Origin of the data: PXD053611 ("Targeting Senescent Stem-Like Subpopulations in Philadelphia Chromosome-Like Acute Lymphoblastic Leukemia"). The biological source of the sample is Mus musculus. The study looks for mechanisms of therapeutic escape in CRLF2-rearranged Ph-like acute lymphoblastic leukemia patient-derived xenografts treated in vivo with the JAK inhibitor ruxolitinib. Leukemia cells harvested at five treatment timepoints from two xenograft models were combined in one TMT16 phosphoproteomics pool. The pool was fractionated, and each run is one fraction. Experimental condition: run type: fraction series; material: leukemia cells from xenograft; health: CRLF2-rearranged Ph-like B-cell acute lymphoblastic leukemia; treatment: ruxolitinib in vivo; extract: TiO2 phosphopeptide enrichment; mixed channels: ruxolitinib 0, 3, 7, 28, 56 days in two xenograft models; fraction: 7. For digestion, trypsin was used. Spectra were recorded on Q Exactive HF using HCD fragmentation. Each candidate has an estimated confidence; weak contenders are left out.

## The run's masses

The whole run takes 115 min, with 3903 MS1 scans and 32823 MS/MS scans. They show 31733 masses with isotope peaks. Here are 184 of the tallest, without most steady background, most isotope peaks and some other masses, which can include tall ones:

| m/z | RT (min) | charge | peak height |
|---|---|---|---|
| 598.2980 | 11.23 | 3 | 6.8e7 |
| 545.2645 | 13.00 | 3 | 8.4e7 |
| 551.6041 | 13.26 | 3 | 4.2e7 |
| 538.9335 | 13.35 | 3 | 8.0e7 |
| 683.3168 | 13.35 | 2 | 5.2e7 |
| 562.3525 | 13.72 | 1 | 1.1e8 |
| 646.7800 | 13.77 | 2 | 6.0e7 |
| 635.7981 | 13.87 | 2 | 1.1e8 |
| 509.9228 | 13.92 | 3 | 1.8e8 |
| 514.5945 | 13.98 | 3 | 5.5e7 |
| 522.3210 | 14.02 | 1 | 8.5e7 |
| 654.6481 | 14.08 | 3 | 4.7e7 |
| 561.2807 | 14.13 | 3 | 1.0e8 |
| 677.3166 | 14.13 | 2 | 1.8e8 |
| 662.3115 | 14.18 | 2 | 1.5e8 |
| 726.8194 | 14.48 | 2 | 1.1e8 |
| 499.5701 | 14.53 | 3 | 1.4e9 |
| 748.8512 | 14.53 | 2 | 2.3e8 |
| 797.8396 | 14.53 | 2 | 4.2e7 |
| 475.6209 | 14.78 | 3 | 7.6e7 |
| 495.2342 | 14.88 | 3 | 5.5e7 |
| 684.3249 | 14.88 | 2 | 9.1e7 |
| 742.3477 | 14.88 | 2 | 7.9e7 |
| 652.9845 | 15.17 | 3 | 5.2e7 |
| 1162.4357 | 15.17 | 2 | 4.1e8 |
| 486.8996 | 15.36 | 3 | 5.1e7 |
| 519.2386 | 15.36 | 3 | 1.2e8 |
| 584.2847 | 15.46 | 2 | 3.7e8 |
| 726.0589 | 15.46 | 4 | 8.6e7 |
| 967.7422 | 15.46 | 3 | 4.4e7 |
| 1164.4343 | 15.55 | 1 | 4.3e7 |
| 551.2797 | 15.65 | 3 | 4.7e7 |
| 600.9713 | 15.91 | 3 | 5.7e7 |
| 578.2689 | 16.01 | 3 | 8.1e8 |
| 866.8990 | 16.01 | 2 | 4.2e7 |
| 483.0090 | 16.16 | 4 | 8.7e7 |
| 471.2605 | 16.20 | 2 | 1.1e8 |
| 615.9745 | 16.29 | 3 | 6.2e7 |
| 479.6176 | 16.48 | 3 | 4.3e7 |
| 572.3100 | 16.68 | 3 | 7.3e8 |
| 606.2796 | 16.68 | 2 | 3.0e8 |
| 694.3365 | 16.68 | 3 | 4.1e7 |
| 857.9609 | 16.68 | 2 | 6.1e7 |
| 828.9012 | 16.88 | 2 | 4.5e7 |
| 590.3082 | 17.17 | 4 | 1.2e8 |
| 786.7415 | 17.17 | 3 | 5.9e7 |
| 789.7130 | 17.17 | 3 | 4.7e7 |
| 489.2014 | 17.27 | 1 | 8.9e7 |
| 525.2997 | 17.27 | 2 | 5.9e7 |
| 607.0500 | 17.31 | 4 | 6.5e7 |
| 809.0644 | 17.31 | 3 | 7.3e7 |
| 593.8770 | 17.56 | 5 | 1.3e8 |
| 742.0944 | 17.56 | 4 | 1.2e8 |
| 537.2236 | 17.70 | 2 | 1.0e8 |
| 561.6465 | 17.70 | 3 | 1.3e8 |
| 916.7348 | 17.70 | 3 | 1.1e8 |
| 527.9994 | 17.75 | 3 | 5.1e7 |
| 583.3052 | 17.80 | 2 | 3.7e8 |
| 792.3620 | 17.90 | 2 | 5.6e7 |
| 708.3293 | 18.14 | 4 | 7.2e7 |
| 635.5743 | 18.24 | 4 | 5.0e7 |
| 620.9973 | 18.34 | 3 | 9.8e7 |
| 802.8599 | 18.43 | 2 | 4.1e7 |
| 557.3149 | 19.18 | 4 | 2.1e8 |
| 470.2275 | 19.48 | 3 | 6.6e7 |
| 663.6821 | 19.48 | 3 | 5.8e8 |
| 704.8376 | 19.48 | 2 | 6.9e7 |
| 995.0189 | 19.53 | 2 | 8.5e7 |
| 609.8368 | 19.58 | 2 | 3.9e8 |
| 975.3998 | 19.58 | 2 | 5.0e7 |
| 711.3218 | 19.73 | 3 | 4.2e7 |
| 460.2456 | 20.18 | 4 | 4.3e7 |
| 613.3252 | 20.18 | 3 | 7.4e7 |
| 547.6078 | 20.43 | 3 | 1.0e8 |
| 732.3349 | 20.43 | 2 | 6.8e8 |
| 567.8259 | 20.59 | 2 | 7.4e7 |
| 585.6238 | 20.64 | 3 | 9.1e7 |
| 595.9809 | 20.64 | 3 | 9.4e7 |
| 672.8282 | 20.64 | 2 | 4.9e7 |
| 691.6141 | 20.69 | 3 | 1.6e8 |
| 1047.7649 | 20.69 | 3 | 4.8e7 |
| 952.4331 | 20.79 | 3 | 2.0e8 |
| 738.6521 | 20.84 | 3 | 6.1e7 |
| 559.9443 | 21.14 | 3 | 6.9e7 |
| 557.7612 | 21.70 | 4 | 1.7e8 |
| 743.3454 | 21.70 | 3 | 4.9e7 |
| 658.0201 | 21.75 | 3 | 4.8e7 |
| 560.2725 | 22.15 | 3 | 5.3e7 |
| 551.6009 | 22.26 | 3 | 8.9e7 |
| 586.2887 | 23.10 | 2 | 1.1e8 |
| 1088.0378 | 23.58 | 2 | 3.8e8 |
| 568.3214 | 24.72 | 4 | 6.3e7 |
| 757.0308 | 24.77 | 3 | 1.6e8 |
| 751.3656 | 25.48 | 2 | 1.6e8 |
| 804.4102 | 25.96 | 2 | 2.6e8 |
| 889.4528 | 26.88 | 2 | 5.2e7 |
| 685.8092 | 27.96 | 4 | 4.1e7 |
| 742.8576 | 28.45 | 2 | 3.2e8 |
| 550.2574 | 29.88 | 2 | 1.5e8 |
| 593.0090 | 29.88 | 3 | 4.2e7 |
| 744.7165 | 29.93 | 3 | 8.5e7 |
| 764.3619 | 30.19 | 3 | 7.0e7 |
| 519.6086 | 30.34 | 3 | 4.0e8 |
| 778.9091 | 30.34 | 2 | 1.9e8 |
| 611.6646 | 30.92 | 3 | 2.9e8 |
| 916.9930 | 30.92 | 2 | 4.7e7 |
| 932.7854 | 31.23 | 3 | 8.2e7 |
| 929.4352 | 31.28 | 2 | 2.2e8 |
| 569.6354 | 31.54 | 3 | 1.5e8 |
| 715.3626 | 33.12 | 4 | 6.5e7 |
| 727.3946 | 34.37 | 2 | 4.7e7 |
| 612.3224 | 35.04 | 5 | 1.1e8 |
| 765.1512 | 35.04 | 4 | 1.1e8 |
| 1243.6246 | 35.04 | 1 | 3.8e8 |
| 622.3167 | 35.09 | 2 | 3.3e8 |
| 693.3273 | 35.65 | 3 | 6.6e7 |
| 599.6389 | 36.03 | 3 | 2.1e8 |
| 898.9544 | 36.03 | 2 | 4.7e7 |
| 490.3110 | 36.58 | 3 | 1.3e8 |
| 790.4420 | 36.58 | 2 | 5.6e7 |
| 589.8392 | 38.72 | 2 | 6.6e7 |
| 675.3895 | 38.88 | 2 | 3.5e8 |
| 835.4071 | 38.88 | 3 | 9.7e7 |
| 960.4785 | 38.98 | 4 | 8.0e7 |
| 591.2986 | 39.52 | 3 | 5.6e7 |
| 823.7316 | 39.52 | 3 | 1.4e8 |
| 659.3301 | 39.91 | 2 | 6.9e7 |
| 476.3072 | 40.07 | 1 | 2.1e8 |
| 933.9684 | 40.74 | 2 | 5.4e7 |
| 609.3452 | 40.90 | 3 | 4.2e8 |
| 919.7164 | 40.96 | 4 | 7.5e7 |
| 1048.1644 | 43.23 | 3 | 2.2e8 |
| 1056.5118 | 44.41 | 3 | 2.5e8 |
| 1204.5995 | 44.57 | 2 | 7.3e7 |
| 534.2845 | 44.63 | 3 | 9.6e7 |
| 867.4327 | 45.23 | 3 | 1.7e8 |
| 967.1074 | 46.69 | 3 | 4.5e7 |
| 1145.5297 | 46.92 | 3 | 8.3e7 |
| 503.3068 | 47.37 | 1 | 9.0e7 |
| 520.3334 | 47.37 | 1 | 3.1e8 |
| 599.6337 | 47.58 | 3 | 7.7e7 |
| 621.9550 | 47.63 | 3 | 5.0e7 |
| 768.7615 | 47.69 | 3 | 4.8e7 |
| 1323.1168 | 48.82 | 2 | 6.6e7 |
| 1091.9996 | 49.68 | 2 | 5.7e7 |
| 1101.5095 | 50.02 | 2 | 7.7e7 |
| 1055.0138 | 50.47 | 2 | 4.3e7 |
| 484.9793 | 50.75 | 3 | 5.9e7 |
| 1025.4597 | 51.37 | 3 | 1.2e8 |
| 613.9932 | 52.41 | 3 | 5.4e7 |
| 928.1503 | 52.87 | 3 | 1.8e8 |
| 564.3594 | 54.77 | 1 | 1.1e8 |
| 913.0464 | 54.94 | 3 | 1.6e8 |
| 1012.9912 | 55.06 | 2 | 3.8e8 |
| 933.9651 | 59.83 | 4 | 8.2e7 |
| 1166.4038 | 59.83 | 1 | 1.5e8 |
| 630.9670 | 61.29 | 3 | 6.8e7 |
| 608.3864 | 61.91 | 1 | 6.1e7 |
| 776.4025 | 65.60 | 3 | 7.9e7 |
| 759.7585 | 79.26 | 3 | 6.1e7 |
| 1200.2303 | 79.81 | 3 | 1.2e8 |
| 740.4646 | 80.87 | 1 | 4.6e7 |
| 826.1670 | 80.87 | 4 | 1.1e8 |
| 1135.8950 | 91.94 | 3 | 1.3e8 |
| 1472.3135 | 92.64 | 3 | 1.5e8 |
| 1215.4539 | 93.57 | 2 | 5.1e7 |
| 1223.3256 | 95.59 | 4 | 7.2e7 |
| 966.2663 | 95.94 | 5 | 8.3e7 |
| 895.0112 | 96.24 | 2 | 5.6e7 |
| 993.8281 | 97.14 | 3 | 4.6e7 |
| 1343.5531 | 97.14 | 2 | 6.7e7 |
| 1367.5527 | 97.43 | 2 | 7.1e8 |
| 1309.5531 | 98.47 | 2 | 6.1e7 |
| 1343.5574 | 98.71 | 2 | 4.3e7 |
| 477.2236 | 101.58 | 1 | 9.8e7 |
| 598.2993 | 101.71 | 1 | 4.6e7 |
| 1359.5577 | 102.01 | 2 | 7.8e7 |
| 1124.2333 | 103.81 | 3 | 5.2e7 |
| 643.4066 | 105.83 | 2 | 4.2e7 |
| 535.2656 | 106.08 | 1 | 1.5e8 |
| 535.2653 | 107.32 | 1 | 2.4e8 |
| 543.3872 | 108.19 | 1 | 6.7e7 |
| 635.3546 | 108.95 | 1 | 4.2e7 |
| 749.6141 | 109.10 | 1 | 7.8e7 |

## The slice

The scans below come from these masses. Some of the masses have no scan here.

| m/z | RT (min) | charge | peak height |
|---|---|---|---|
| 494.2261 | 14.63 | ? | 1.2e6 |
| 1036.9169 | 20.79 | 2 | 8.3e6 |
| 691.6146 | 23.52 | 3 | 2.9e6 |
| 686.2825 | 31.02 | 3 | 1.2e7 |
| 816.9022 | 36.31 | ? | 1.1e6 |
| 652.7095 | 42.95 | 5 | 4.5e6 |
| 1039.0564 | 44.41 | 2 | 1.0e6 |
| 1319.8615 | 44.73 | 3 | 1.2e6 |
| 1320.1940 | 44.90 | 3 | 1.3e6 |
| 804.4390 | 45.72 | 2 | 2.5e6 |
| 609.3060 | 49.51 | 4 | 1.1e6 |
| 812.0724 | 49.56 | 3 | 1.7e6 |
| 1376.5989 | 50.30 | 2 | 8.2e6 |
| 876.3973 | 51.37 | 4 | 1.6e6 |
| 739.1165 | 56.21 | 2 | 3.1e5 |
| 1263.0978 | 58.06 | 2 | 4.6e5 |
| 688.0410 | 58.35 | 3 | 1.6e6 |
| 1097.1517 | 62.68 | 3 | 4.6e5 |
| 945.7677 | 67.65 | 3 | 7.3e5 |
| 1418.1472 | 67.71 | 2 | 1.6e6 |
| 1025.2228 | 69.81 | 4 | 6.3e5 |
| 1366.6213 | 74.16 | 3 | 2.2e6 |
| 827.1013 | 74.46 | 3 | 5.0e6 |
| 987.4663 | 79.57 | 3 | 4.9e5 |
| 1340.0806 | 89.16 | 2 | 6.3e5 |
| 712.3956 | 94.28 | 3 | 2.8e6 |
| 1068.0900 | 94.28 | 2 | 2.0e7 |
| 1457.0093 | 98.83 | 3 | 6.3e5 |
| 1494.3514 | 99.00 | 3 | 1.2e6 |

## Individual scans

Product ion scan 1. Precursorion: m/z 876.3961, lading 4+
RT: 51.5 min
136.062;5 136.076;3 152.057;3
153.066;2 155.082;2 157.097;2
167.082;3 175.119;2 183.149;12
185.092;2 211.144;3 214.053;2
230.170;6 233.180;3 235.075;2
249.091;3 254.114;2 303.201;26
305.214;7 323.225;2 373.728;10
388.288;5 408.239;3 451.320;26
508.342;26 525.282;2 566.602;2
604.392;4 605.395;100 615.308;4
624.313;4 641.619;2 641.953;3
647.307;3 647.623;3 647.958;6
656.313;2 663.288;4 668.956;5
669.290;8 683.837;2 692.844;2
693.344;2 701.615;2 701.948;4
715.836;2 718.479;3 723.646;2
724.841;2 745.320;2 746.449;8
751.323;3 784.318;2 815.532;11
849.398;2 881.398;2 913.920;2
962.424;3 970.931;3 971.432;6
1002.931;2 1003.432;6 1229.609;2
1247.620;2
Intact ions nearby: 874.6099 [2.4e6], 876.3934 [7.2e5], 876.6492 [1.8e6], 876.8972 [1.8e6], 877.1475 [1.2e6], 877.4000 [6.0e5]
Call: [+304.2071]-GRLDSSEM[+15.9949]DHS[+79.9663]ENEDYTM[+15.9949]SSPLPGK[+304.2071] (0.30) or [+304.2071]-GRLDSSEM[+15.9949]DHSENEDYTM[+15.9949]SS[+79.9663]PLPGK[+304.2071] (0.25) or [+304.2071]-GRLDS[+79.9663]SEM[+15.9949]DHSENEDYTM[+15.9949]SSPLPGK[+304.2071] (0.20) or [+304.2071]-GRLDSSEM[+15.9949]DHSENEDYTM[+15.9949]S[+79.9663]SPLPGK[+304.2071] (0.05)
Fragment matches, assuming the first: 136.076: imm(Y) | 155.082: int PG | 157.097: int SP-CO | 167.082: int SP-H2O | 183.149: int PL-CO | 185.092: int SP | 211.144: int PL | 235.075: int M[+15.9949]S | 249.091: int TM[+15.9949] | 303.201: y3^2 | 305.214: tag ion | 373.728: b4^2 | 408.239: b5-H2O^2 | 451.320: y1 | 508.342: y2 | 525.282: b7^2 | 605.395: y3 | 647.307: b9-H2O^2 | 656.313: b9^2 | 701.615: b15^3 | 701.948: b15^3 iso1 | 715.836: b10-H2O^2 | 718.479: y4 | 724.841: b10^2 | 746.449: b4 | 815.532: y5 | 1002.931: b15-H3PO4^2 | 1247.620: b9-CH4SO

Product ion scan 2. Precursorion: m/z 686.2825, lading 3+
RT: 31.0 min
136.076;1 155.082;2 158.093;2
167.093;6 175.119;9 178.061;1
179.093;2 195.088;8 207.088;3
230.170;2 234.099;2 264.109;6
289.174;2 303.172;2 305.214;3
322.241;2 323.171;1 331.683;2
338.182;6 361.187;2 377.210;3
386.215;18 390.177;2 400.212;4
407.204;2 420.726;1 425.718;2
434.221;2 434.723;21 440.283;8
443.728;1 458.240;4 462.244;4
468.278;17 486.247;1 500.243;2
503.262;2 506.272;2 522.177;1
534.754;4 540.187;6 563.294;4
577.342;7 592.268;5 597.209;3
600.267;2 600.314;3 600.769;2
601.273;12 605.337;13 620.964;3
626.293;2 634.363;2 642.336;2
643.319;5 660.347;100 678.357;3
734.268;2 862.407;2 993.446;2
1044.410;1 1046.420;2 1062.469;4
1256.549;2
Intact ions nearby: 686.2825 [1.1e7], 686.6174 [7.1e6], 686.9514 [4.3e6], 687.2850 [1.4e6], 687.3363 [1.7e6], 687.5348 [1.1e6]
Call: [+304.2071]-YHGHS[+79.9663]MSDPGVS[+79.9663]YR (0.99)
Fragment matches: 136.076: imm(Y) | 155.082: int PG | 158.093: y1-NH3 | 167.093: int HG-CO | 175.119: y1 | 195.088: int HG | 303.172: b2^2 | 305.214: tag ion | 331.683: b3^2 | 338.182: y2 | 400.212: b4^2 | 407.204: y3-H3PO4 | 434.723: b5-H3PO4^2 | 440.283: a1 | 468.278: b1 | 500.243: b6-H3PO4^2 | 506.272: y4-H3PO4 | 563.294: y5-H3PO4 | 577.342: a2 | 601.273: b8-H3PO4^2 | 605.337: b2 | 634.363: a3 | 660.347: y6-H3PO4 | 862.407: y8-H3PO4 | 993.446: y9-H3PO4

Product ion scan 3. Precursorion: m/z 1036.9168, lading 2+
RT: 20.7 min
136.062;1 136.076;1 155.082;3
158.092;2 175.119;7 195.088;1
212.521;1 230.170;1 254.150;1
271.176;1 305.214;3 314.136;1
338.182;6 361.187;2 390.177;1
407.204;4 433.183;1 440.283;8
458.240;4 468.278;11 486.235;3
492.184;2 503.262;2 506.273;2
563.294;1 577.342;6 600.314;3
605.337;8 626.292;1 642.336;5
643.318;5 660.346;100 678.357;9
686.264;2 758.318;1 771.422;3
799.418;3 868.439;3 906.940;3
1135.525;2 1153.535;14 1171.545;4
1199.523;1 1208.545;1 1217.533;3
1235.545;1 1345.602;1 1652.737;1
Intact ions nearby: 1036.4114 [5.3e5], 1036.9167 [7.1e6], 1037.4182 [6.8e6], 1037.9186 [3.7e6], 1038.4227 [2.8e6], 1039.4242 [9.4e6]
Against scan 2, the neutral mass is about 15.99 Da heavier. Shared peaks include that scan's b1, b2, y1 and y2.
Call: [+304.2071]-YHGHS[+79.9663]M[+15.9949]SDPGVS[+79.9663]YR (0.80) or [+304.2071]-YHGHSM[+15.9949]S[+79.9663]DPGVS[+79.9663]YR (0.20)
Fragment matches, assuming the first: 136.076: imm(Y) | 155.082: int PG | 158.092: y1-NH3 | 175.119: y1 | 195.088: int HG | 254.150: int PGV | 305.214: tag ion | 338.182: y2 | 407.204: y3-H3PO4 | 440.283: a1 | 468.278: b1 | 506.273: y4-H3PO4 | 563.294: y5-H3PO4 | 577.342: a2 | 605.337: b2 | 660.346: y6-H3PO4 | 758.318: y6 | 771.422: a4 | 799.418: b4 | 868.439: b5-H3PO4 | 1217.533: b8-H3PO4

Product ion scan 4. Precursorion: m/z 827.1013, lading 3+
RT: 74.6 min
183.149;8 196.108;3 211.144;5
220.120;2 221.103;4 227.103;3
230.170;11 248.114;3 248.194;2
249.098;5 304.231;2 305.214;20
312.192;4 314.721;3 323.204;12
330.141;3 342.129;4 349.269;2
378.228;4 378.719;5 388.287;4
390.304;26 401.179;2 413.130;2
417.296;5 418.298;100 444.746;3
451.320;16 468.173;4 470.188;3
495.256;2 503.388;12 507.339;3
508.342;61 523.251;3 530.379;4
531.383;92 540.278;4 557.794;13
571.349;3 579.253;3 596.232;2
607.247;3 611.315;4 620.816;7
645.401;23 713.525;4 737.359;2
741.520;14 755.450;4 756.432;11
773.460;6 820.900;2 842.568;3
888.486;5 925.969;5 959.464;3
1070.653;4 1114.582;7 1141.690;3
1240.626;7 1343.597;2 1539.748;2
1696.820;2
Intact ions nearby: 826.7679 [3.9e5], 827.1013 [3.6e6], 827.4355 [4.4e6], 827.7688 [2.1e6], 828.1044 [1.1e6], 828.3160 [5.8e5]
Call: [+304.2071]-LIPITGGNAGS[+79.9663]PEDQHGK[+304.2071] (0.99)
Fragment matches: 183.149: int IP-CO | 211.144: int IP | 227.103: int PE | 305.214: tag ion | 312.192: int PIT | 323.204: y3^2 | 330.141: int TGGN | 342.129: int PED | 378.719: y4-NH3^2 | 390.304: a1 | 418.298: b1 | 444.746: y5^2 | 451.320: y1 | 470.188: int PEDQ | 503.388: a2 | 508.342: y2 | 531.383: b2 | 540.278: int PITGGN | 557.794: y7^2 | 607.247: int PEDQH | 620.816: y9-H3PO4^2 | 645.401: y3 | 713.525: a4 | 741.520: b4 | 755.450: y4-H2O | 756.432: y4-NH3 | 773.460: y4 | 820.900: y14-H3PO4^2 | 842.568: b5 | 888.486: y5 | 925.969: y16-H3PO4^2 | 1070.653: b8 | 1114.582: y7 | 1141.690: b9 | 1240.626: y9-H3PO4 | 1539.748: y13-H3PO4

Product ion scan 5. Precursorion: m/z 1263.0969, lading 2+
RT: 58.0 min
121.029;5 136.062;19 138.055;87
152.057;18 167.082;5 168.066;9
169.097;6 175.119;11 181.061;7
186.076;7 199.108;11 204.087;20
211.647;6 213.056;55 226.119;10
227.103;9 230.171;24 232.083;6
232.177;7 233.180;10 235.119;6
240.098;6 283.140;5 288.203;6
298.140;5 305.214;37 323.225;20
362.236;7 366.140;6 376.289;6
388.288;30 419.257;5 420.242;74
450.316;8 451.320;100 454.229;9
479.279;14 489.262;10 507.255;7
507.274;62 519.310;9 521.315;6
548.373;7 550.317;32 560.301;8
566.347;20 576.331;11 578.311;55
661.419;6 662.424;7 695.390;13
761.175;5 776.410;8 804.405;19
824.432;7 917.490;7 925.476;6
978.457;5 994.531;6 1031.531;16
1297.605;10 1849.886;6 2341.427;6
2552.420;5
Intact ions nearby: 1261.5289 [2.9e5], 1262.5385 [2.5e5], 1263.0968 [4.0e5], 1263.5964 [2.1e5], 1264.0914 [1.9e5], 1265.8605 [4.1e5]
Call: [+304.2071]-DSAPELNVSS[+79.9663]SETEEDK[+304.2071] (0.45) or [+304.2071]-DSAPELNVSSS[+79.9663]ETEEDK[+304.2071] (0.35) or [+304.2071]-DSAPELNVS[+79.9663]SSETEEDK[+304.2071] (0.15)
Fragment matches, assuming the first: 169.097: int AP | 199.108: int PE-CO | 227.103: int PE | 298.140: int APE | 305.214: tag ion | 420.242: b1 | 451.320: y1 | 454.229: int PELN | 479.279: a2 | 489.262: b2-H2O | 507.274: b2 | 550.317: a3 | 560.301: b3-H2O | 566.347: y2 | 578.311: b3 | 695.390: y3 | 776.410: a5 | 804.405: b5 | 824.432: y4 | 917.490: b6 | 925.476: y5 | 1031.531: b7 | 1297.605: y9-H3PO4 | 1849.886: y14-H3PO4

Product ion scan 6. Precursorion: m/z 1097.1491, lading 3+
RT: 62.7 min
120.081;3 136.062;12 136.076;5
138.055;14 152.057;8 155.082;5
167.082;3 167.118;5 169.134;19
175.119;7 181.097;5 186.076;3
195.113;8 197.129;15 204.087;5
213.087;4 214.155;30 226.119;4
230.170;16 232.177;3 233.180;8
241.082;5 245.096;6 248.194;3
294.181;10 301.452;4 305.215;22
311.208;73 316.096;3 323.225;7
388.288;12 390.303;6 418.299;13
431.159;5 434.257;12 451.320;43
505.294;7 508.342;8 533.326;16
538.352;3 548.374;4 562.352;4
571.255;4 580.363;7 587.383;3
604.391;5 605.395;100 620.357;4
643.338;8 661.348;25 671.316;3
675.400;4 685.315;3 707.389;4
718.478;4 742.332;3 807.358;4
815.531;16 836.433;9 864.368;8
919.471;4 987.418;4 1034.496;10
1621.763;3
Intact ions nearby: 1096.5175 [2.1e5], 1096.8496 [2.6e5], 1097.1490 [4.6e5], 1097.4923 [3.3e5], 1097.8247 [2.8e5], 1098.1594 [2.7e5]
Call: [+304.2071]-LDSSEM[+15.9949]DHSENEDYTM[+15.9949]SS[+79.9663]PLPGK[+304.2071] (0.60) or [+304.2071]-LDSSEM[+15.9949]DHSENEDYTM[+15.9949]S[+79.9663]SPLPGK[+304.2071] (0.10) or [+304.2071]-LDSSEM[+15.9949]DHS[+79.9663]ENEDYTM[+15.9949]SSPLPGK[+304.2071] (0.05) or [+304.2071]-LDSSEM[+15.9949]DHSENEDYT[+79.9663]M[+15.9949]SSPLPGK[+304.2071] (0.05)
Fragment matches, assuming the first: 136.076: imm(Y) | 305.215: tag ion | 390.303: a1 | 418.299: b1 | 451.320: y1 | 508.342: y2 | 533.326: b2 | 587.383: y3-H2O | 605.395: y3 | 620.357: b3 | 707.389: b4 | 718.478: y4 | 815.531: y5 | 836.433: b5 | 919.471: b6-CH4SO | 1034.496: b7-CH4SO

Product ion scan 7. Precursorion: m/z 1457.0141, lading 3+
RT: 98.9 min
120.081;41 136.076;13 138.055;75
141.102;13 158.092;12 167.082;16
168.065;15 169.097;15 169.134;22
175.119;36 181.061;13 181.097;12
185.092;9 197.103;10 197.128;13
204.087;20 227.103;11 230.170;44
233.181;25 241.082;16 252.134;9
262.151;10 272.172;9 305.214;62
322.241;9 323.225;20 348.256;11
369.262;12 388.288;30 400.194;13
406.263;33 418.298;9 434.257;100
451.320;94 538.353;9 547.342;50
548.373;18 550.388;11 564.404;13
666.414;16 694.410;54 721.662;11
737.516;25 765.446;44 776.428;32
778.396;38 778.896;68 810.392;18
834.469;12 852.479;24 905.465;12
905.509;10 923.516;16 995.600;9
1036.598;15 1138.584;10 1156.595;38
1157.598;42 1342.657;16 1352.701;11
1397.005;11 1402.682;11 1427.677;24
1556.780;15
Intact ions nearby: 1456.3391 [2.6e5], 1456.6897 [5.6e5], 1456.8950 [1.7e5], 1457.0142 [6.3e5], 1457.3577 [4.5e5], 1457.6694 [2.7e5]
Call: [+304.2071]-ELFASALSNDLLQNC[+57.0215]QVS[+79.9663]EEDGRGEPAM[+15.9949]ESSQIVSR isolated at M+2 (0.70) or [+304.2071]-ELFASALS[+79.9663]NDLLQNC[+57.0215]QVSEEDGRGEPAM[+15.9949]ESSQIVSR isolated at M+2 (0.10) or [+304.2071]-ELFASALSNDLLQNC[+57.0215]QVS[+79.9663]EEDGRGEP[+15.9949]AMESSQIVSR isolated at M+2 (0.05)
Fragment matches, assuming the first: 120.081: imm(F) | 158.092: y1-NH3 | 175.119: y1 | 262.151: y2 | 305.214: tag ion | 400.194: int GRGE | 406.263: a1 | 434.257: b1 | 547.342: b2 | 666.414: a3 | 694.410: b3 | 765.446: b4 | 776.428: y7 | 778.396: y15-CH4SO^2 | 778.896: y15-CH4SO^2 iso1 | 810.392: y15^2 | 834.469: b5-H2O | 852.479: b5 | 905.465: y8 | 905.509: b6-H2O | 923.516: b6 | 1036.598: b7 | 1156.595: y11-CH4SO | 1157.598: y11-CH4SO iso1 | 1342.657: y13-CH4SO | 1352.701: b10

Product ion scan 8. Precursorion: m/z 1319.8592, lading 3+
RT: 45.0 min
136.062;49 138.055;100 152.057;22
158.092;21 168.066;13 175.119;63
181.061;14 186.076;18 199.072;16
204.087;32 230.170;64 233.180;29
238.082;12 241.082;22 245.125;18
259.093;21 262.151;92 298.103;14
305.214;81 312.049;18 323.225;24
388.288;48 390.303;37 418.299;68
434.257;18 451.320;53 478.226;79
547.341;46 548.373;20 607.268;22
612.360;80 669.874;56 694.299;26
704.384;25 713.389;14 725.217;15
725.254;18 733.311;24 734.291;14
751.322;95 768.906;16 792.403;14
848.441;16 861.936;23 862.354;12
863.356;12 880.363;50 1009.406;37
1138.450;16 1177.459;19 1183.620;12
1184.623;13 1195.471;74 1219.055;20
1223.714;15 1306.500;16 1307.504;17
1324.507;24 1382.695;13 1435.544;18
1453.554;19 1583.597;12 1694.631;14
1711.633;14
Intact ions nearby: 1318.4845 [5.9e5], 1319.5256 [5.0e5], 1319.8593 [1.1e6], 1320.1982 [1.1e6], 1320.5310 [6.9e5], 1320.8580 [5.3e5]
Call: [+304.2071]-IEK[+304.2071]EDDS[+79.9663]EGEES[+79.9663]EEEEEGEEEGSESESR isolated at M+1 (0.99)
Fragment matches: 158.092: y1-NH3 | 175.119: y1 | 241.082: int EE-H2O | 245.125: y2-NH3 | 259.093: int EE | 262.151: y2 | 305.214: tag ion | 390.303: a1 | 418.299: b1 | 478.226: y4 | 547.341: b2 | 607.268: y5 | 612.360: b5^2 | 669.874: b6^2 | 694.299: y6 | 704.384: b7-H3PO4^2 | 733.311: y7-H2O | 734.291: y7-NH3 | 751.322: y7 | 768.906: b8-H3PO4^2 | 792.403: int K[+304.2071]EDD | 861.936: b10-H3PO4^2 | 862.354: y8-H2O | 863.356: y8-H2O iso1 | 880.363: y8 | 1009.406: y9 | 1138.450: y10 | 1177.459: y11-H2O | 1195.471: y11 | 1223.714: b5 | 1306.500: y12-H2O | 1307.504: y12-H2O iso1 | 1324.507: y12 | 1435.544: y13-H2O | 1453.554: y13 | 1711.633: y15

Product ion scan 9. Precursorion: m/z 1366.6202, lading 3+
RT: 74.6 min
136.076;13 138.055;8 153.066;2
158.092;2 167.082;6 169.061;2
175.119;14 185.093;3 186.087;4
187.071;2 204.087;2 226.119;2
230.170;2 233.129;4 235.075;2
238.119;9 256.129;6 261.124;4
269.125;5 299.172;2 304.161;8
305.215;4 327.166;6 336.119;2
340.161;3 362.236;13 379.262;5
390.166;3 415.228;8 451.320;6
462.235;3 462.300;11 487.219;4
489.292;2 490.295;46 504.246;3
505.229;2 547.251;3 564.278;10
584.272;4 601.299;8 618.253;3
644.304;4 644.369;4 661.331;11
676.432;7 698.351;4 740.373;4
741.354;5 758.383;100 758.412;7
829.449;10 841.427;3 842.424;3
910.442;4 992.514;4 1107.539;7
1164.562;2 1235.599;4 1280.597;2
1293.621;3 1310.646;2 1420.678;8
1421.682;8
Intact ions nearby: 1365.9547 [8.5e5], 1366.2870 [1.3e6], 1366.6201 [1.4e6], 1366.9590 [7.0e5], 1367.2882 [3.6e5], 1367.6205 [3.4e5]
Call: [+304.2071]-GQPGSAYDGTGQPSAAYLSM[+15.9949]SQGAVANANST[+79.9663]PPPYER (0.50) or [+304.2071]-GQPGSAYDGTGQPSAAYLSM[+15.9949]SQGAVANANS[+79.9663]TPPPYER (0.10) or [+304.2071]-GQPGSAY[+79.9663]DGTGQPSAAYLSM[+15.9949]SQGAVANANSTPPPYER (0.10)
Fragment matches, assuming the first: 136.076: imm(Y) | 158.092: y1-NH3 | 167.082: int PS-H2O | 175.119: y1 | 185.093: int PS | 186.087: int GQ | 226.119: int QP | 233.129: int PY-CO | 235.075: int SM[+15.9949] | 238.119: int PSA-H2O | 256.129: int PSA | 261.124: int PY | 299.172: int GAVA | 304.161: y2 | 305.215: tag ion | 327.166: int PSAA | 336.119: int YDG | 362.236: b1 | 390.166: int PYE | 462.300: a2 | 487.219: int PPYE | 490.295: b2 | 547.251: y4-NH3 | 564.278: y4 | 584.272: int PPPYE | 644.304: y5-NH3 | 644.369: b4 | 661.331: y5 | 740.373: y6-H2O | 741.354: y6-NH3 | 758.383: y6 | 841.427: y7-H3PO4 | 842.424: y7-H3PO4 iso1

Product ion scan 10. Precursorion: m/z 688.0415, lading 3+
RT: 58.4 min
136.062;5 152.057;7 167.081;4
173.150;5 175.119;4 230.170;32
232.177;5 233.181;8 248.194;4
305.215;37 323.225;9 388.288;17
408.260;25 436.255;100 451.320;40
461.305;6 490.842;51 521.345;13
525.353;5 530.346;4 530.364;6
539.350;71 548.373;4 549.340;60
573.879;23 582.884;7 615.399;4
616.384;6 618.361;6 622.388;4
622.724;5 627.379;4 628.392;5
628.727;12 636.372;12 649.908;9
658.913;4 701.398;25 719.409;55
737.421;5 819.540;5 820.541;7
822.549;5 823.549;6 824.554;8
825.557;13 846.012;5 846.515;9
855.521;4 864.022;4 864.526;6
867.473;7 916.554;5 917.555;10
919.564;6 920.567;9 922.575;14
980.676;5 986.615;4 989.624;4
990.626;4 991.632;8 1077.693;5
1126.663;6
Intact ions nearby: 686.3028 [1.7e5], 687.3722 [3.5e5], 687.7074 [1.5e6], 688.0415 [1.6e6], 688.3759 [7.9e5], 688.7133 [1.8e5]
Call: [+304.2071]-MIST[+79.9663]PS[+79.9663]PK[+304.2071]K[+304.2071] isolated at M+1 (0.60)
Fragment matches: 305.215: tag ion | 408.260: a1 | 436.255: b1 | 451.320: y1 | 490.842: y3^2 | 521.345: a2 | 525.353: y4-H3PO4^2 | 530.364: int PK[+304.2071] | 549.340: b2 | 573.879: y5-H3PO4^2 | 618.361: b3-H2O | 636.372: b3 | 719.409: b4-H3PO4 | 980.676: y3

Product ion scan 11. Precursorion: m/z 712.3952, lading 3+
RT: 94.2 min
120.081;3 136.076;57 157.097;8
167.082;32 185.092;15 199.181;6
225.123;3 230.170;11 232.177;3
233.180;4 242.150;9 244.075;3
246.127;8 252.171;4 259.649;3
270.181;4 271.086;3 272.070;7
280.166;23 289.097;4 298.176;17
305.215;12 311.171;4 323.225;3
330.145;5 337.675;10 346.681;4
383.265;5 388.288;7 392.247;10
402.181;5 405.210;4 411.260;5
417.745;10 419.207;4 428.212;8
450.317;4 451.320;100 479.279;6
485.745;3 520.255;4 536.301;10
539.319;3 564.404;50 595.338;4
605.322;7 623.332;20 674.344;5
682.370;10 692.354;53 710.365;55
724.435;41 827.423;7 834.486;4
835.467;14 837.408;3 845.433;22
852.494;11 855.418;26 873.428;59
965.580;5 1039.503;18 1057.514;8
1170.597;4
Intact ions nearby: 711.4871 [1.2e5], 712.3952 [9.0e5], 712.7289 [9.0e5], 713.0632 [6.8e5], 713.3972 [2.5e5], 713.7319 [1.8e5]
Call: [+304.2071]-SSGSSYPSLLQC[+57.0215]LK[+304.2071] (0.99)
Fragment matches: 136.076: imm(Y) | 157.097: int PS-CO | 167.082: int PS-H2O | 185.092: int PS | 242.150: int LQ | 280.166: int PSL-H2O | 289.097: int QC[+57.0215] | 298.176: int PSL | 305.215: tag ion | 392.247: b1 | 402.181: int LQC[+57.0215] | 411.260: int PSLL | 451.320: y1 | 479.279: b2 | 536.301: b3 | 539.319: int PSLLQ | 564.404: y2 | 595.338: a4 | 605.322: b4-H2O | 623.332: b4 | 682.370: a5 | 692.354: b5-H2O | 710.365: b5 | 724.435: y3 | 834.486: y4-H2O | 835.467: y4-NH3 | 845.433: a6 | 852.494: y4 | 855.418: b6-H2O | 873.428: b6 | 965.580: y5 | 1039.503: b8-H2O | 1057.514: b8 | 1170.597: b9

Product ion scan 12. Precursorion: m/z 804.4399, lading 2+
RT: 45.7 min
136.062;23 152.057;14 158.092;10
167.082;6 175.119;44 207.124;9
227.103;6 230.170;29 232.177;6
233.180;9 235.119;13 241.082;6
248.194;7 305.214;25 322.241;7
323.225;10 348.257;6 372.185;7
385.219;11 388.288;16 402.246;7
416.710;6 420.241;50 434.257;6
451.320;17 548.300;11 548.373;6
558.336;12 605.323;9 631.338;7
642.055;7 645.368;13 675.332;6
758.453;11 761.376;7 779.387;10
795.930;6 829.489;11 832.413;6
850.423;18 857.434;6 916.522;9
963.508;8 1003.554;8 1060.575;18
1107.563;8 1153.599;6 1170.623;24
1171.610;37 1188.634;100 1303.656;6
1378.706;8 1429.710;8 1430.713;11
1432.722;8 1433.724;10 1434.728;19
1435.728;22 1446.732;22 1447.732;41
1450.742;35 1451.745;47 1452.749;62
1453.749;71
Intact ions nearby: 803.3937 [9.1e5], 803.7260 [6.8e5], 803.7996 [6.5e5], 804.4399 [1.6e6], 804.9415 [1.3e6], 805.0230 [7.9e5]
Call: [+304.2071]-DQGSSALSGVGGIR (0.99)
Fragment matches: 158.092: y1-NH3 | 175.119: y1 | 305.214: tag ion | 385.219: y4-NH3 | 402.246: y4 | 420.241: b1 | 548.300: b2 | 558.336: y6 | 605.323: b3 | 645.368: y7 | 675.332: b4-NH3 | 758.453: y8 | 761.376: b5-H2O | 779.387: b5 | 795.930: precursor-NH3^2 | 829.489: y9 | 832.413: b6-H2O | 850.423: b6 | 916.522: y10 | 963.508: b7 | 1003.554: y11 | 1060.575: y12 | 1107.563: b9 | 1170.623: y13-H2O | 1171.610: y13-NH3 | 1188.634: y13 | 1303.656: b12-NH3

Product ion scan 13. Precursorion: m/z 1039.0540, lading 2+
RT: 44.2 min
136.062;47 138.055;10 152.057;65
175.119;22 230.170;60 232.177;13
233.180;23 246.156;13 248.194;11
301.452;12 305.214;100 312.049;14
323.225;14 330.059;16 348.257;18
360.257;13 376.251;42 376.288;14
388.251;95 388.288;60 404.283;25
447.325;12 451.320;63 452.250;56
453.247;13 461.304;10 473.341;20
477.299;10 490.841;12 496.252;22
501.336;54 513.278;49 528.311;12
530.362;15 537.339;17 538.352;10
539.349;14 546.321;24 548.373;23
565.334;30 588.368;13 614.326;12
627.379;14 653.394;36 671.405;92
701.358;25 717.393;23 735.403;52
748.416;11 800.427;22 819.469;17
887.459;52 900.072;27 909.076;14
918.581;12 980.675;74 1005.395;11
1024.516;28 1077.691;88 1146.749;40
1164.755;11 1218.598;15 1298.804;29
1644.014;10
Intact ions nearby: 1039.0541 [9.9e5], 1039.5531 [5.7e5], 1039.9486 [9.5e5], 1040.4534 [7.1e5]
Call: [+304.2071]-M[+15.9949]IST[+79.9663]PS[+79.9663]PK[+304.2071]K[+304.2071] (0.85) or [+304.2071]-M[+15.9949]IS[+79.9663]TPS[+79.9663]PK[+304.2071]K[+304.2071] (0.10)
Fragment matches, assuming the first: 305.214: tag ion | 451.320: y1 | 452.250: b1 | 501.336: b2-CH4SO | 537.339: a2 | 565.334: b2 | 588.368: b3-CH4SO | 735.403: b4-H3PO4 | 980.675: y3 | 1146.749: y5-H3PO4

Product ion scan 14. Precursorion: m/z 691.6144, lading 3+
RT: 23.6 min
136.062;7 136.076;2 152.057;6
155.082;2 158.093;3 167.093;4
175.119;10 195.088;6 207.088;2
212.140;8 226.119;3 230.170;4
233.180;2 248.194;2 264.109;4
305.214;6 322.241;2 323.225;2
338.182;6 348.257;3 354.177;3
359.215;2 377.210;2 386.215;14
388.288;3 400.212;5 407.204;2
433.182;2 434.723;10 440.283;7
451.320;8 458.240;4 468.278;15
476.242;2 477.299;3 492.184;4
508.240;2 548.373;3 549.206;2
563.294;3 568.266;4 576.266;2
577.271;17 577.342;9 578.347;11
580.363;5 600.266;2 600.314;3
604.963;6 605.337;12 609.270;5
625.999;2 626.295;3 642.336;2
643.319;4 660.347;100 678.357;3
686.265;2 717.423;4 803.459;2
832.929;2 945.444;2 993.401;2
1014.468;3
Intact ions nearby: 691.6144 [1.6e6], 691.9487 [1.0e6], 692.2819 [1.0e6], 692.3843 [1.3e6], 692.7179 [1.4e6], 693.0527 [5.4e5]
Against scan 2, the neutral mass is about 16.00 Da heavier. Shared peaks include scan 2's b1, b2, b4^2, y1 and y2.
Call: [+304.2071]-YHGHS[+79.9663]M[+15.9949]SDPGVS[+79.9663]YR (0.98)
Fragment matches: 136.076: imm(Y) | 155.082: int PG | 158.093: y1-NH3 | 167.093: int HG-CO | 175.119: y1 | 195.088: int HG | 305.214: tag ion | 338.182: y2 | 400.212: b4^2 | 407.204: y3-H3PO4 | 434.723: b5-H3PO4^2 | 440.283: a1 | 468.278: b1 | 508.240: b6-H3PO4^2 | 563.294: y5-H3PO4 | 577.342: a2 | 605.337: b2 | 609.270: b8-H3PO4^2 | 660.347: y6-H3PO4

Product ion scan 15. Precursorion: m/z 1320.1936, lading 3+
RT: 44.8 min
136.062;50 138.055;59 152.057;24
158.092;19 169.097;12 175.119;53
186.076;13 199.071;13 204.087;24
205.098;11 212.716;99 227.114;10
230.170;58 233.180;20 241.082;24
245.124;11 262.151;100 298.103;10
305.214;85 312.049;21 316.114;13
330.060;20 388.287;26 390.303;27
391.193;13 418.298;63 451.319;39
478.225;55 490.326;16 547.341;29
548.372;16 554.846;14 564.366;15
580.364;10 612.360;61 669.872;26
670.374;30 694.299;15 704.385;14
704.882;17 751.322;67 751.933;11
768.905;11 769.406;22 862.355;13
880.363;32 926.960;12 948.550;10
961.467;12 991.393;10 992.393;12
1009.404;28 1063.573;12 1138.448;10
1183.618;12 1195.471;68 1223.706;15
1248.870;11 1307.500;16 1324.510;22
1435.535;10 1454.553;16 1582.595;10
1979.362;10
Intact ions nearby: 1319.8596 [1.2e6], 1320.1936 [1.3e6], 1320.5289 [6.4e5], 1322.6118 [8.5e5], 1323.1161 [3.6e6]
Call: [+304.2071]-IEK[+304.2071]EDDS[+79.9663]EGEES[+79.9663]EEEEEGEEEGSESESR isolated at M+2 (0.99)
Fragment matches: 158.092: y1-NH3 | 175.119: y1 | 245.124: y2-NH3 | 262.151: y2 | 298.103: int EGE-H2O | 305.214: tag ion | 316.114: int EGE | 390.303: a1 | 391.193: y3 | 418.298: b1 | 478.225: y4 | 490.326: b3^2 | 547.341: b2 | 554.846: b4^2 | 612.360: b5^2 | 669.872: b6^2 | 670.374: b6^2 iso1 | 694.299: y6 | 704.385: b7-H3PO4^2 | 704.882: b7-H3PO4^2 iso1 | 751.322: y7 | 768.905: b8-H3PO4^2 | 769.406: b8-H3PO4^2 iso1 | 862.355: y8-H2O | 880.363: y8 | 991.393: y9-H2O | 992.393: y9-H2O iso1 | 1009.404: y9 | 1138.448: y10 | 1195.471: y11 | 1223.706: b5 | 1324.510: y12 | 1435.535: y13-H2O | 1582.595: y14

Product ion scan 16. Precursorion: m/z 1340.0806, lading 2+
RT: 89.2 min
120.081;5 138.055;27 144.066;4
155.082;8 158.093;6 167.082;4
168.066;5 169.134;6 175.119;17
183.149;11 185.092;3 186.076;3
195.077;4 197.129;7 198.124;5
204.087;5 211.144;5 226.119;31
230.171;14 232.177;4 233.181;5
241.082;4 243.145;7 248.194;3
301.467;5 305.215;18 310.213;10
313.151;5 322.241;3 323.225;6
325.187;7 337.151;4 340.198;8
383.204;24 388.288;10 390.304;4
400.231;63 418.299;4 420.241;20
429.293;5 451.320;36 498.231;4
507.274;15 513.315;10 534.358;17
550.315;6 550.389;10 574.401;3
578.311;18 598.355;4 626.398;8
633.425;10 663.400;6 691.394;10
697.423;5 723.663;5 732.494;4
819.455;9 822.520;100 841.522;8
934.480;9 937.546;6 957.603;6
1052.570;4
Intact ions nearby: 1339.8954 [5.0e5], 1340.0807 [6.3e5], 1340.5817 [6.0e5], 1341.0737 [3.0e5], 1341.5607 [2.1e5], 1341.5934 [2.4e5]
Call: [+304.2071]-DSALQDT[+79.9663]DDS[+79.9663]DDDPVLIPGAR (0.99)
Fragment matches: 155.082: int PG | 158.093: y1-NH3 | 169.134: int PV-CO | 175.119: y1 | 183.149: int IP-CO | 197.129: int PV | 211.144: int IP | 226.119: int PGA | 305.215: tag ion | 310.213: int PVL | 383.204: y4-NH3 | 400.231: y4 | 420.241: b1 | 507.274: b2 | 513.315: y5 | 550.315: a3 | 578.311: b3 | 626.398: y6 | 663.400: a4 | 691.394: b4 | 819.455: b5 | 822.520: y8 | 934.480: b6 | 937.546: y9 | 1052.570: y10

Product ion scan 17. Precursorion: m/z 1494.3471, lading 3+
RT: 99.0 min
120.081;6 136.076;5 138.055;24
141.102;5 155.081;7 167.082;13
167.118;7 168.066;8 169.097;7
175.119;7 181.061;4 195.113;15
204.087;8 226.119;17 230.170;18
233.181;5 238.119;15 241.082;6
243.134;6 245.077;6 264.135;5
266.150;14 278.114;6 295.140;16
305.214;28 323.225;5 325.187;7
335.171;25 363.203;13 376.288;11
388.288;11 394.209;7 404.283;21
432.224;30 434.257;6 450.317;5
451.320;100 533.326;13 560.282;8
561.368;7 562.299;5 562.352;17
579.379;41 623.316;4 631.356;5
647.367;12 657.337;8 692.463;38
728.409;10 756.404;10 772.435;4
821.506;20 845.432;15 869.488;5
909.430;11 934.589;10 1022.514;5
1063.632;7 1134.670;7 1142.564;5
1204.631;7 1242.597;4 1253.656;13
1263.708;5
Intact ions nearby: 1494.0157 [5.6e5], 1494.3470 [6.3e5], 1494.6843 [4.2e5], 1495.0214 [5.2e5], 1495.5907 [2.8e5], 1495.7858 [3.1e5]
Call: unassigned

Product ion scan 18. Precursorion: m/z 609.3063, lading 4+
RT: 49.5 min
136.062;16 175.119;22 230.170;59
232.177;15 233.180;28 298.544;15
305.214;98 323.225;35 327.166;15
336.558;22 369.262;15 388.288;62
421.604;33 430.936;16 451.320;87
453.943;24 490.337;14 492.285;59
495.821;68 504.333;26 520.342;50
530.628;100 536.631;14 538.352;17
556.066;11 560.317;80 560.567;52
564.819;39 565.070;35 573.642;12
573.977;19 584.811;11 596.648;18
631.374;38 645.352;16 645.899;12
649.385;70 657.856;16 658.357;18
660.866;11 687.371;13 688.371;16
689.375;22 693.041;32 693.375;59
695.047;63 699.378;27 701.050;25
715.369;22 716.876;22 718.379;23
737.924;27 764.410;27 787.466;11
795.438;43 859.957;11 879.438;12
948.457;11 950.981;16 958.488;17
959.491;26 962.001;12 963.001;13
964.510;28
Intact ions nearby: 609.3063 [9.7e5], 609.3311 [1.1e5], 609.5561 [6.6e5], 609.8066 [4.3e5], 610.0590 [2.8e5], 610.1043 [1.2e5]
Call: [+304.2071]-K[+304.2071]RNPWS[+79.9663]DDES[+79.9663]K[+304.2071] (0.99)
Fragment matches: 298.544: b2^3 | 305.214: tag ion | 336.558: b3^3 | 369.262: b1^2 | 430.936: b5^3 | 451.320: y1 | 495.821: b3-NH3^2 | 504.333: b3^2 | 520.342: y2-H3PO4 | 584.811: precursor-H3PO4^4 | 645.899: b5^2 | 649.385: y3-H3PO4 | 737.924: b7-H3PO4^2 | 764.410: y4-H3PO4 | 795.438: b8-H3PO4^2 | 859.957: b9-H3PO4^2 | 879.438: y5-H3PO4

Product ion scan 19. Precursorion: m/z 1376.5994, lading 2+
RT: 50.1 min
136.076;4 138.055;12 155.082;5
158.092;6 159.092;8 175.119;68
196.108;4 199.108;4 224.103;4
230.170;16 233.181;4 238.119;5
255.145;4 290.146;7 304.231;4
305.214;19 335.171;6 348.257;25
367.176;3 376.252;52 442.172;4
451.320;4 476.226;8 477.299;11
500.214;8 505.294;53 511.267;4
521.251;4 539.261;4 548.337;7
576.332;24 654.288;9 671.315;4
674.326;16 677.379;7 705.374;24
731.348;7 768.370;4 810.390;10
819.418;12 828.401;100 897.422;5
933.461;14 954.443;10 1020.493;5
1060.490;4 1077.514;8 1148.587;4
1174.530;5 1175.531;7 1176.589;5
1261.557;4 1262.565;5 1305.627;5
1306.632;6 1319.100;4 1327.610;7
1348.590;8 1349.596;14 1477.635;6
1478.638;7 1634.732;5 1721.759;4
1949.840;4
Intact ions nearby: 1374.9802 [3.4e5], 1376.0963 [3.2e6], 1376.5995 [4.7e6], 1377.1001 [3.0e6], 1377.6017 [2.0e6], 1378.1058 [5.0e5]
Call: [+304.2071]-AEAENNSGVESSGYGS[+79.9663]PGPTWDR isolated at M+1 (0.99)
Fragment matches: 136.076: imm(Y) | 155.082: int PG | 158.092: y1-NH3 | 159.092: imm(W) | 175.119: y1 | 199.108: int PT | 290.146: y2 | 305.214: tag ion | 348.257: a1 | 376.252: b1 | 476.226: y3 | 477.299: a2 | 500.214: int PTWD | 505.294: b2 | 539.261: int PGPTW | 548.337: a3 | 576.332: b3 | 654.288: int PGPTWD | 674.326: y5 | 677.379: a4 | 705.374: b4 | 731.348: y6 | 810.390: y7-H2O | 819.418: b5 | 828.401: y7 | 897.422: y8-H3PO4 | 933.461: b6 | 954.443: y9-H3PO4 | 1020.493: b7 | 1060.490: b8-NH3 | 1077.514: b8 | 1148.587: a9 | 1174.530: y11-H3PO4 | 1175.531: y11-H3PO4 iso1 | 1176.589: b9 | 1261.557: y12-H3PO4 | 1262.565: y12-H3PO4 iso1 | 1305.627: b10 | 1306.632: b10 iso1 | 1348.590: y13-H3PO4 | 1349.596: y13-H3PO4 iso1 | 1477.635: y14-H3PO4 | 1478.638: y14-H3PO4 iso1

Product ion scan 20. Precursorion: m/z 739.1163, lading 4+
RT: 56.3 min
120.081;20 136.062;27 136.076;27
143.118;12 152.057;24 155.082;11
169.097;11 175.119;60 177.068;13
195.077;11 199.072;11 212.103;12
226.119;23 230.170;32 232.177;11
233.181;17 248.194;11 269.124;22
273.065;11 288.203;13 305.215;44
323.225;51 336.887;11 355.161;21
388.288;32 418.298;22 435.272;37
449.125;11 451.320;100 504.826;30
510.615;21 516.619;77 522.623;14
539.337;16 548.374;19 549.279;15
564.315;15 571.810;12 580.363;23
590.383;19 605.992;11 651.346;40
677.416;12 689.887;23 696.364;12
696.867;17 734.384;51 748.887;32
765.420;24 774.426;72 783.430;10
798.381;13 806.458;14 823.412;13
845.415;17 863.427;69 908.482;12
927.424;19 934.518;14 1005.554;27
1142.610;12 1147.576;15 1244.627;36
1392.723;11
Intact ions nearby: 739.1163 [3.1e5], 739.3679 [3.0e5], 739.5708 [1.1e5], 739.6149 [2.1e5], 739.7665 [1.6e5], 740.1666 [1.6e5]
Call: [+304.2071]-RK[+304.2071]DS[+79.9663]NGPSDPGGGIEM[+15.9949]SEFIR (0.90) or [+304.2071]-RK[+304.2071]DSNGPS[+79.9663]DPGGGIEM[+15.9949]SEFIR (0.10)
Fragment matches, assuming the first: 120.081: imm(F) | 175.119: y1 | 212.103: int PGG | 269.124: int NGP | 288.203: y2 | 305.215: tag ion | 336.887: b3^3 | 435.272: y3 | 504.826: b3^2 | 539.337: b4-H3PO4^2 | 564.315: y4 | 651.346: y5 | 734.384: y6-CH4SO | 774.426: b9-H3PO4^2 | 798.381: y6 | 823.412: b9^2 | 863.427: b10-NH3^2 | 908.482: b13-H3PO4^2 | 927.424: y7 | 1147.576: y11-CH4SO | 1244.627: y12-CH4SO

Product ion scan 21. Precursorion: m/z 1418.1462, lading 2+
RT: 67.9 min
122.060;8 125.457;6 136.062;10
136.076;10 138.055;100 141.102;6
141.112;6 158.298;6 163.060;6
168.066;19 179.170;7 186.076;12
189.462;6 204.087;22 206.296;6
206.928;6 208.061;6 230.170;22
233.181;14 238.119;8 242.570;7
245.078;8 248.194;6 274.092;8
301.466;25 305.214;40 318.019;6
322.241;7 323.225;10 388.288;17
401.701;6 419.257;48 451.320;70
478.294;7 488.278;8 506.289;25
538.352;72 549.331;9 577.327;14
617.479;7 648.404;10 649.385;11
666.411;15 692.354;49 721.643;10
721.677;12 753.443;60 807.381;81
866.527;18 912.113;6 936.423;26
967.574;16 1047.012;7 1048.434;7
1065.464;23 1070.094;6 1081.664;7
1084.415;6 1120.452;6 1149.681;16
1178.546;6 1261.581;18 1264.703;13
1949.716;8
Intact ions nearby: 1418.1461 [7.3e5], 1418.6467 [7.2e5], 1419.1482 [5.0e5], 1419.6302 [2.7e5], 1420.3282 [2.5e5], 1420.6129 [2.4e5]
Call: [+304.2071]-NSADDEELT[+79.9663]NDS[+79.9663]LTLSQSK[+304.2071] (0.98)
Fragment matches: 245.078: int DE | 305.214: tag ion | 419.257: b1 | 451.320: y1 | 478.294: a2 | 488.278: b2-H2O | 506.289: b2 | 538.352: y2 | 549.331: a3 | 577.327: b3 | 648.404: y3-H2O | 649.385: y3-NH3 | 666.411: y3 | 692.354: b4 | 753.443: y4 | 807.381: b5 | 866.527: y5 | 936.423: b6 | 967.574: y6 | 1048.434: b7-NH3 | 1065.464: b7 | 1149.681: y8-H3PO4 | 1178.546: b8 | 1261.581: b9-H3PO4 | 1264.703: y9-H3PO4

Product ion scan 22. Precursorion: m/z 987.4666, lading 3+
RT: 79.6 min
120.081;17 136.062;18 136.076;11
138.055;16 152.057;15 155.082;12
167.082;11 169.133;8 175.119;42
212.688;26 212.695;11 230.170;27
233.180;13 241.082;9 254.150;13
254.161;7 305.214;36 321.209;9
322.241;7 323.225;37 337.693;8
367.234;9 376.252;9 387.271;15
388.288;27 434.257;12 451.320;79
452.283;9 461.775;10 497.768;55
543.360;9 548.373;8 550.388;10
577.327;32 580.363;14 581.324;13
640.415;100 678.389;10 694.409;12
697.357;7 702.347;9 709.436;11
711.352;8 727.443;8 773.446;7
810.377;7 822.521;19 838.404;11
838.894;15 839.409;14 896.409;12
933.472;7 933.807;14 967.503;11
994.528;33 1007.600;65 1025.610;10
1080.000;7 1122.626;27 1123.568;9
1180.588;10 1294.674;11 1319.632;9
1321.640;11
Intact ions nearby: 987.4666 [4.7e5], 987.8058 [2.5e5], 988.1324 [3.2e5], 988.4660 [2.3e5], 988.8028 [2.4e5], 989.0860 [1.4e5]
Call: [+304.2071]-FSHMS[+79.9663]EQDLQELSVQVEEERR (0.15) or [+304.2071]-ASNPVEVGIQVT[+79.9663]PEDDDC[+57.0215]LSTSSR (0.15)
Fragment matches, assuming the first: 120.081: imm(F) | 175.119: y1 | 305.214: tag ion | 452.283: b1

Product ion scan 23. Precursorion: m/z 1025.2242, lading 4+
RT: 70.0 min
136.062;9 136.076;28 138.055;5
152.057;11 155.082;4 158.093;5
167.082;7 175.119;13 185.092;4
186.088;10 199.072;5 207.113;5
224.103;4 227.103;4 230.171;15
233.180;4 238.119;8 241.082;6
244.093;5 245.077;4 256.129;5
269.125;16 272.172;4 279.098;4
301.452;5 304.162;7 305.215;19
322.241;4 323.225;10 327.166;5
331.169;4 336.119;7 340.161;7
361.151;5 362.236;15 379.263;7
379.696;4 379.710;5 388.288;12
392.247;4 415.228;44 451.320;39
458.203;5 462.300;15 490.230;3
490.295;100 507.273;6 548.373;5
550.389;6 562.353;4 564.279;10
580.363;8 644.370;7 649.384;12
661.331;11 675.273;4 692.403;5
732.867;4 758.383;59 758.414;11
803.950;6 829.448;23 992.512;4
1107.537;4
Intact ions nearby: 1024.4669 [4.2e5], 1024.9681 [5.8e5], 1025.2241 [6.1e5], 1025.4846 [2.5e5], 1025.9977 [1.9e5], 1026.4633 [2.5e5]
Call: [+304.2071]-GQPGSAYDGTGQPSAAYLSM[+15.9949]SQGAVANANST[+79.9663]PPPYER (0.15) or [+304.2071]-GQPGSAY[+79.9663]DGTGQPSAAYLSM[+15.9949]SQGAVANANSTPPPYER (0.15) or [+304.2071]-GQPGSAYDGTGQPSAAYLSM[+15.9949]SQGAVANANS[+79.9663]TPPPYER (0.10) or [+304.2071]-GQPGS[+79.9663]AYDGTGQPSAAYLSM[+15.9949]SQGAVANANSTPPPYER (0.05)
Fragment matches, assuming the first: 136.076: imm(Y) | 158.093: y1-NH3 | 175.119: y1 | 238.119: int PSA-H2O | 256.129: int PSA | 304.162: y2 | 305.215: tag ion | 327.166: int PSAA | 331.169: y5^2 | 336.119: int YDG | 362.236: b1 | 379.696: y6^2 | 462.300: a2 | 490.230: int PSAAY | 490.295: b2 | 564.279: y4 | 644.370: b4 | 661.331: y5 | 758.383: y6

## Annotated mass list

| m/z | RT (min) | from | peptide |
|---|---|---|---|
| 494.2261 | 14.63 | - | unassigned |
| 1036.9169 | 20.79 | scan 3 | [+304.2071]-YHGHS[+79.9663]M[+15.9949]SDPGVS[+79.9663]YR (site uncertain) |
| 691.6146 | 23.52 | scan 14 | [+304.2071]-YHGHS[+79.9663]M[+15.9949]SDPGVS[+79.9663]YR |
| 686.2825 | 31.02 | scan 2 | [+304.2071]-YHGHS[+79.9663]MSDPGVS[+79.9663]YR |
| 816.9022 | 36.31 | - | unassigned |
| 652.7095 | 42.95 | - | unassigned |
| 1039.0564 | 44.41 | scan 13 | [+304.2071]-M[+15.9949]IST[+79.9663]PS[+79.9663]PK[+304.2071]K[+304.2071] (site uncertain) |
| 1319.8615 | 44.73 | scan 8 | [+304.2071]-IEK[+304.2071]EDDS[+79.9663]EGEES[+79.9663]EEEEEGEEEGSESESR isolated at M+1 |
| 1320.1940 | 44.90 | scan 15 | [+304.2071]-IEK[+304.2071]EDDS[+79.9663]EGEES[+79.9663]EEEEEGEEEGSESESR isolated at M+2 |
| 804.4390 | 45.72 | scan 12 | [+304.2071]-DQGSSALSGVGGIR |
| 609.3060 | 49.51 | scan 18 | [+304.2071]-K[+304.2071]RNPWS[+79.9663]DDES[+79.9663]K[+304.2071] |
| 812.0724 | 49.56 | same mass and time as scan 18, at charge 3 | [+304.2071]-K[+304.2071]RNPWS[+79.9663]DDES[+79.9663]K[+304.2071] |
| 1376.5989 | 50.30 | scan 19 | [+304.2071]-AEAENNSGVESSGYGS[+79.9663]PGPTWDR isolated at M+1 |
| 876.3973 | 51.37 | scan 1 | [+304.2071]-GRLDSSEM[+15.9949]DHS[+79.9663]ENEDYTM[+15.9949]SSPLPGK[+304.2071] (only a guess) |
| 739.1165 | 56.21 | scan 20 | [+304.2071]-RK[+304.2071]DS[+79.9663]NGPSDPGGGIEM[+15.9949]SEFIR (site uncertain) |
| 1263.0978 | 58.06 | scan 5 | [+304.2071]-DSAPELNVSS[+79.9663]SETEEDK[+304.2071] (site uncertain) |
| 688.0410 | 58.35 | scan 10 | [+304.2071]-MIST[+79.9663]PS[+79.9663]PK[+304.2071]K[+304.2071] isolated at M+1 (uncertain) |
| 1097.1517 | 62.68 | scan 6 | [+304.2071]-LDSSEM[+15.9949]DHSENEDYTM[+15.9949]SS[+79.9663]PLPGK[+304.2071] (site uncertain) |
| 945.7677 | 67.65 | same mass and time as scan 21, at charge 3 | [+304.2071]-NSADDEELT[+79.9663]NDS[+79.9663]LTLSQSK[+304.2071] |
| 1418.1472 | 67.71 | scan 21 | [+304.2071]-NSADDEELT[+79.9663]NDS[+79.9663]LTLSQSK[+304.2071] |
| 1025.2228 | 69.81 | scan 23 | [+304.2071]-GQPGSAYDGTGQPSAAYLSM[+15.9949]SQGAVANANST[+79.9663]PPPYER (only a guess) |
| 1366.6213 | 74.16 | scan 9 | [+304.2071]-GQPGSAYDGTGQPSAAYLSM[+15.9949]SQGAVANANST[+79.9663]PPPYER (uncertain) |
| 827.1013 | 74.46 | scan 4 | [+304.2071]-LIPITGGNAGS[+79.9663]PEDQHGK[+304.2071] |
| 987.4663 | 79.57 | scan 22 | [+304.2071]-FSHMS[+79.9663]EQDLQELSVQVEEERR (only a guess) |
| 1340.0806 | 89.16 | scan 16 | [+304.2071]-DSALQDT[+79.9663]DDS[+79.9663]DDDPVLIPGAR |
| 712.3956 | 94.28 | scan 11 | [+304.2071]-SSGSSYPSLLQC[+57.0215]LK[+304.2071] |
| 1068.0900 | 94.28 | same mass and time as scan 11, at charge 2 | [+304.2071]-SSGSSYPSLLQC[+57.0215]LK[+304.2071] |
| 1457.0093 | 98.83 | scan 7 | [+304.2071]-ELFASALSNDLLQNC[+57.0215]QVS[+79.9663]EEDGRGEPAM[+15.9949]ESSQIVSR isolated at M+2 (site uncertain) |
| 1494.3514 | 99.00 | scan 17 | unassigned |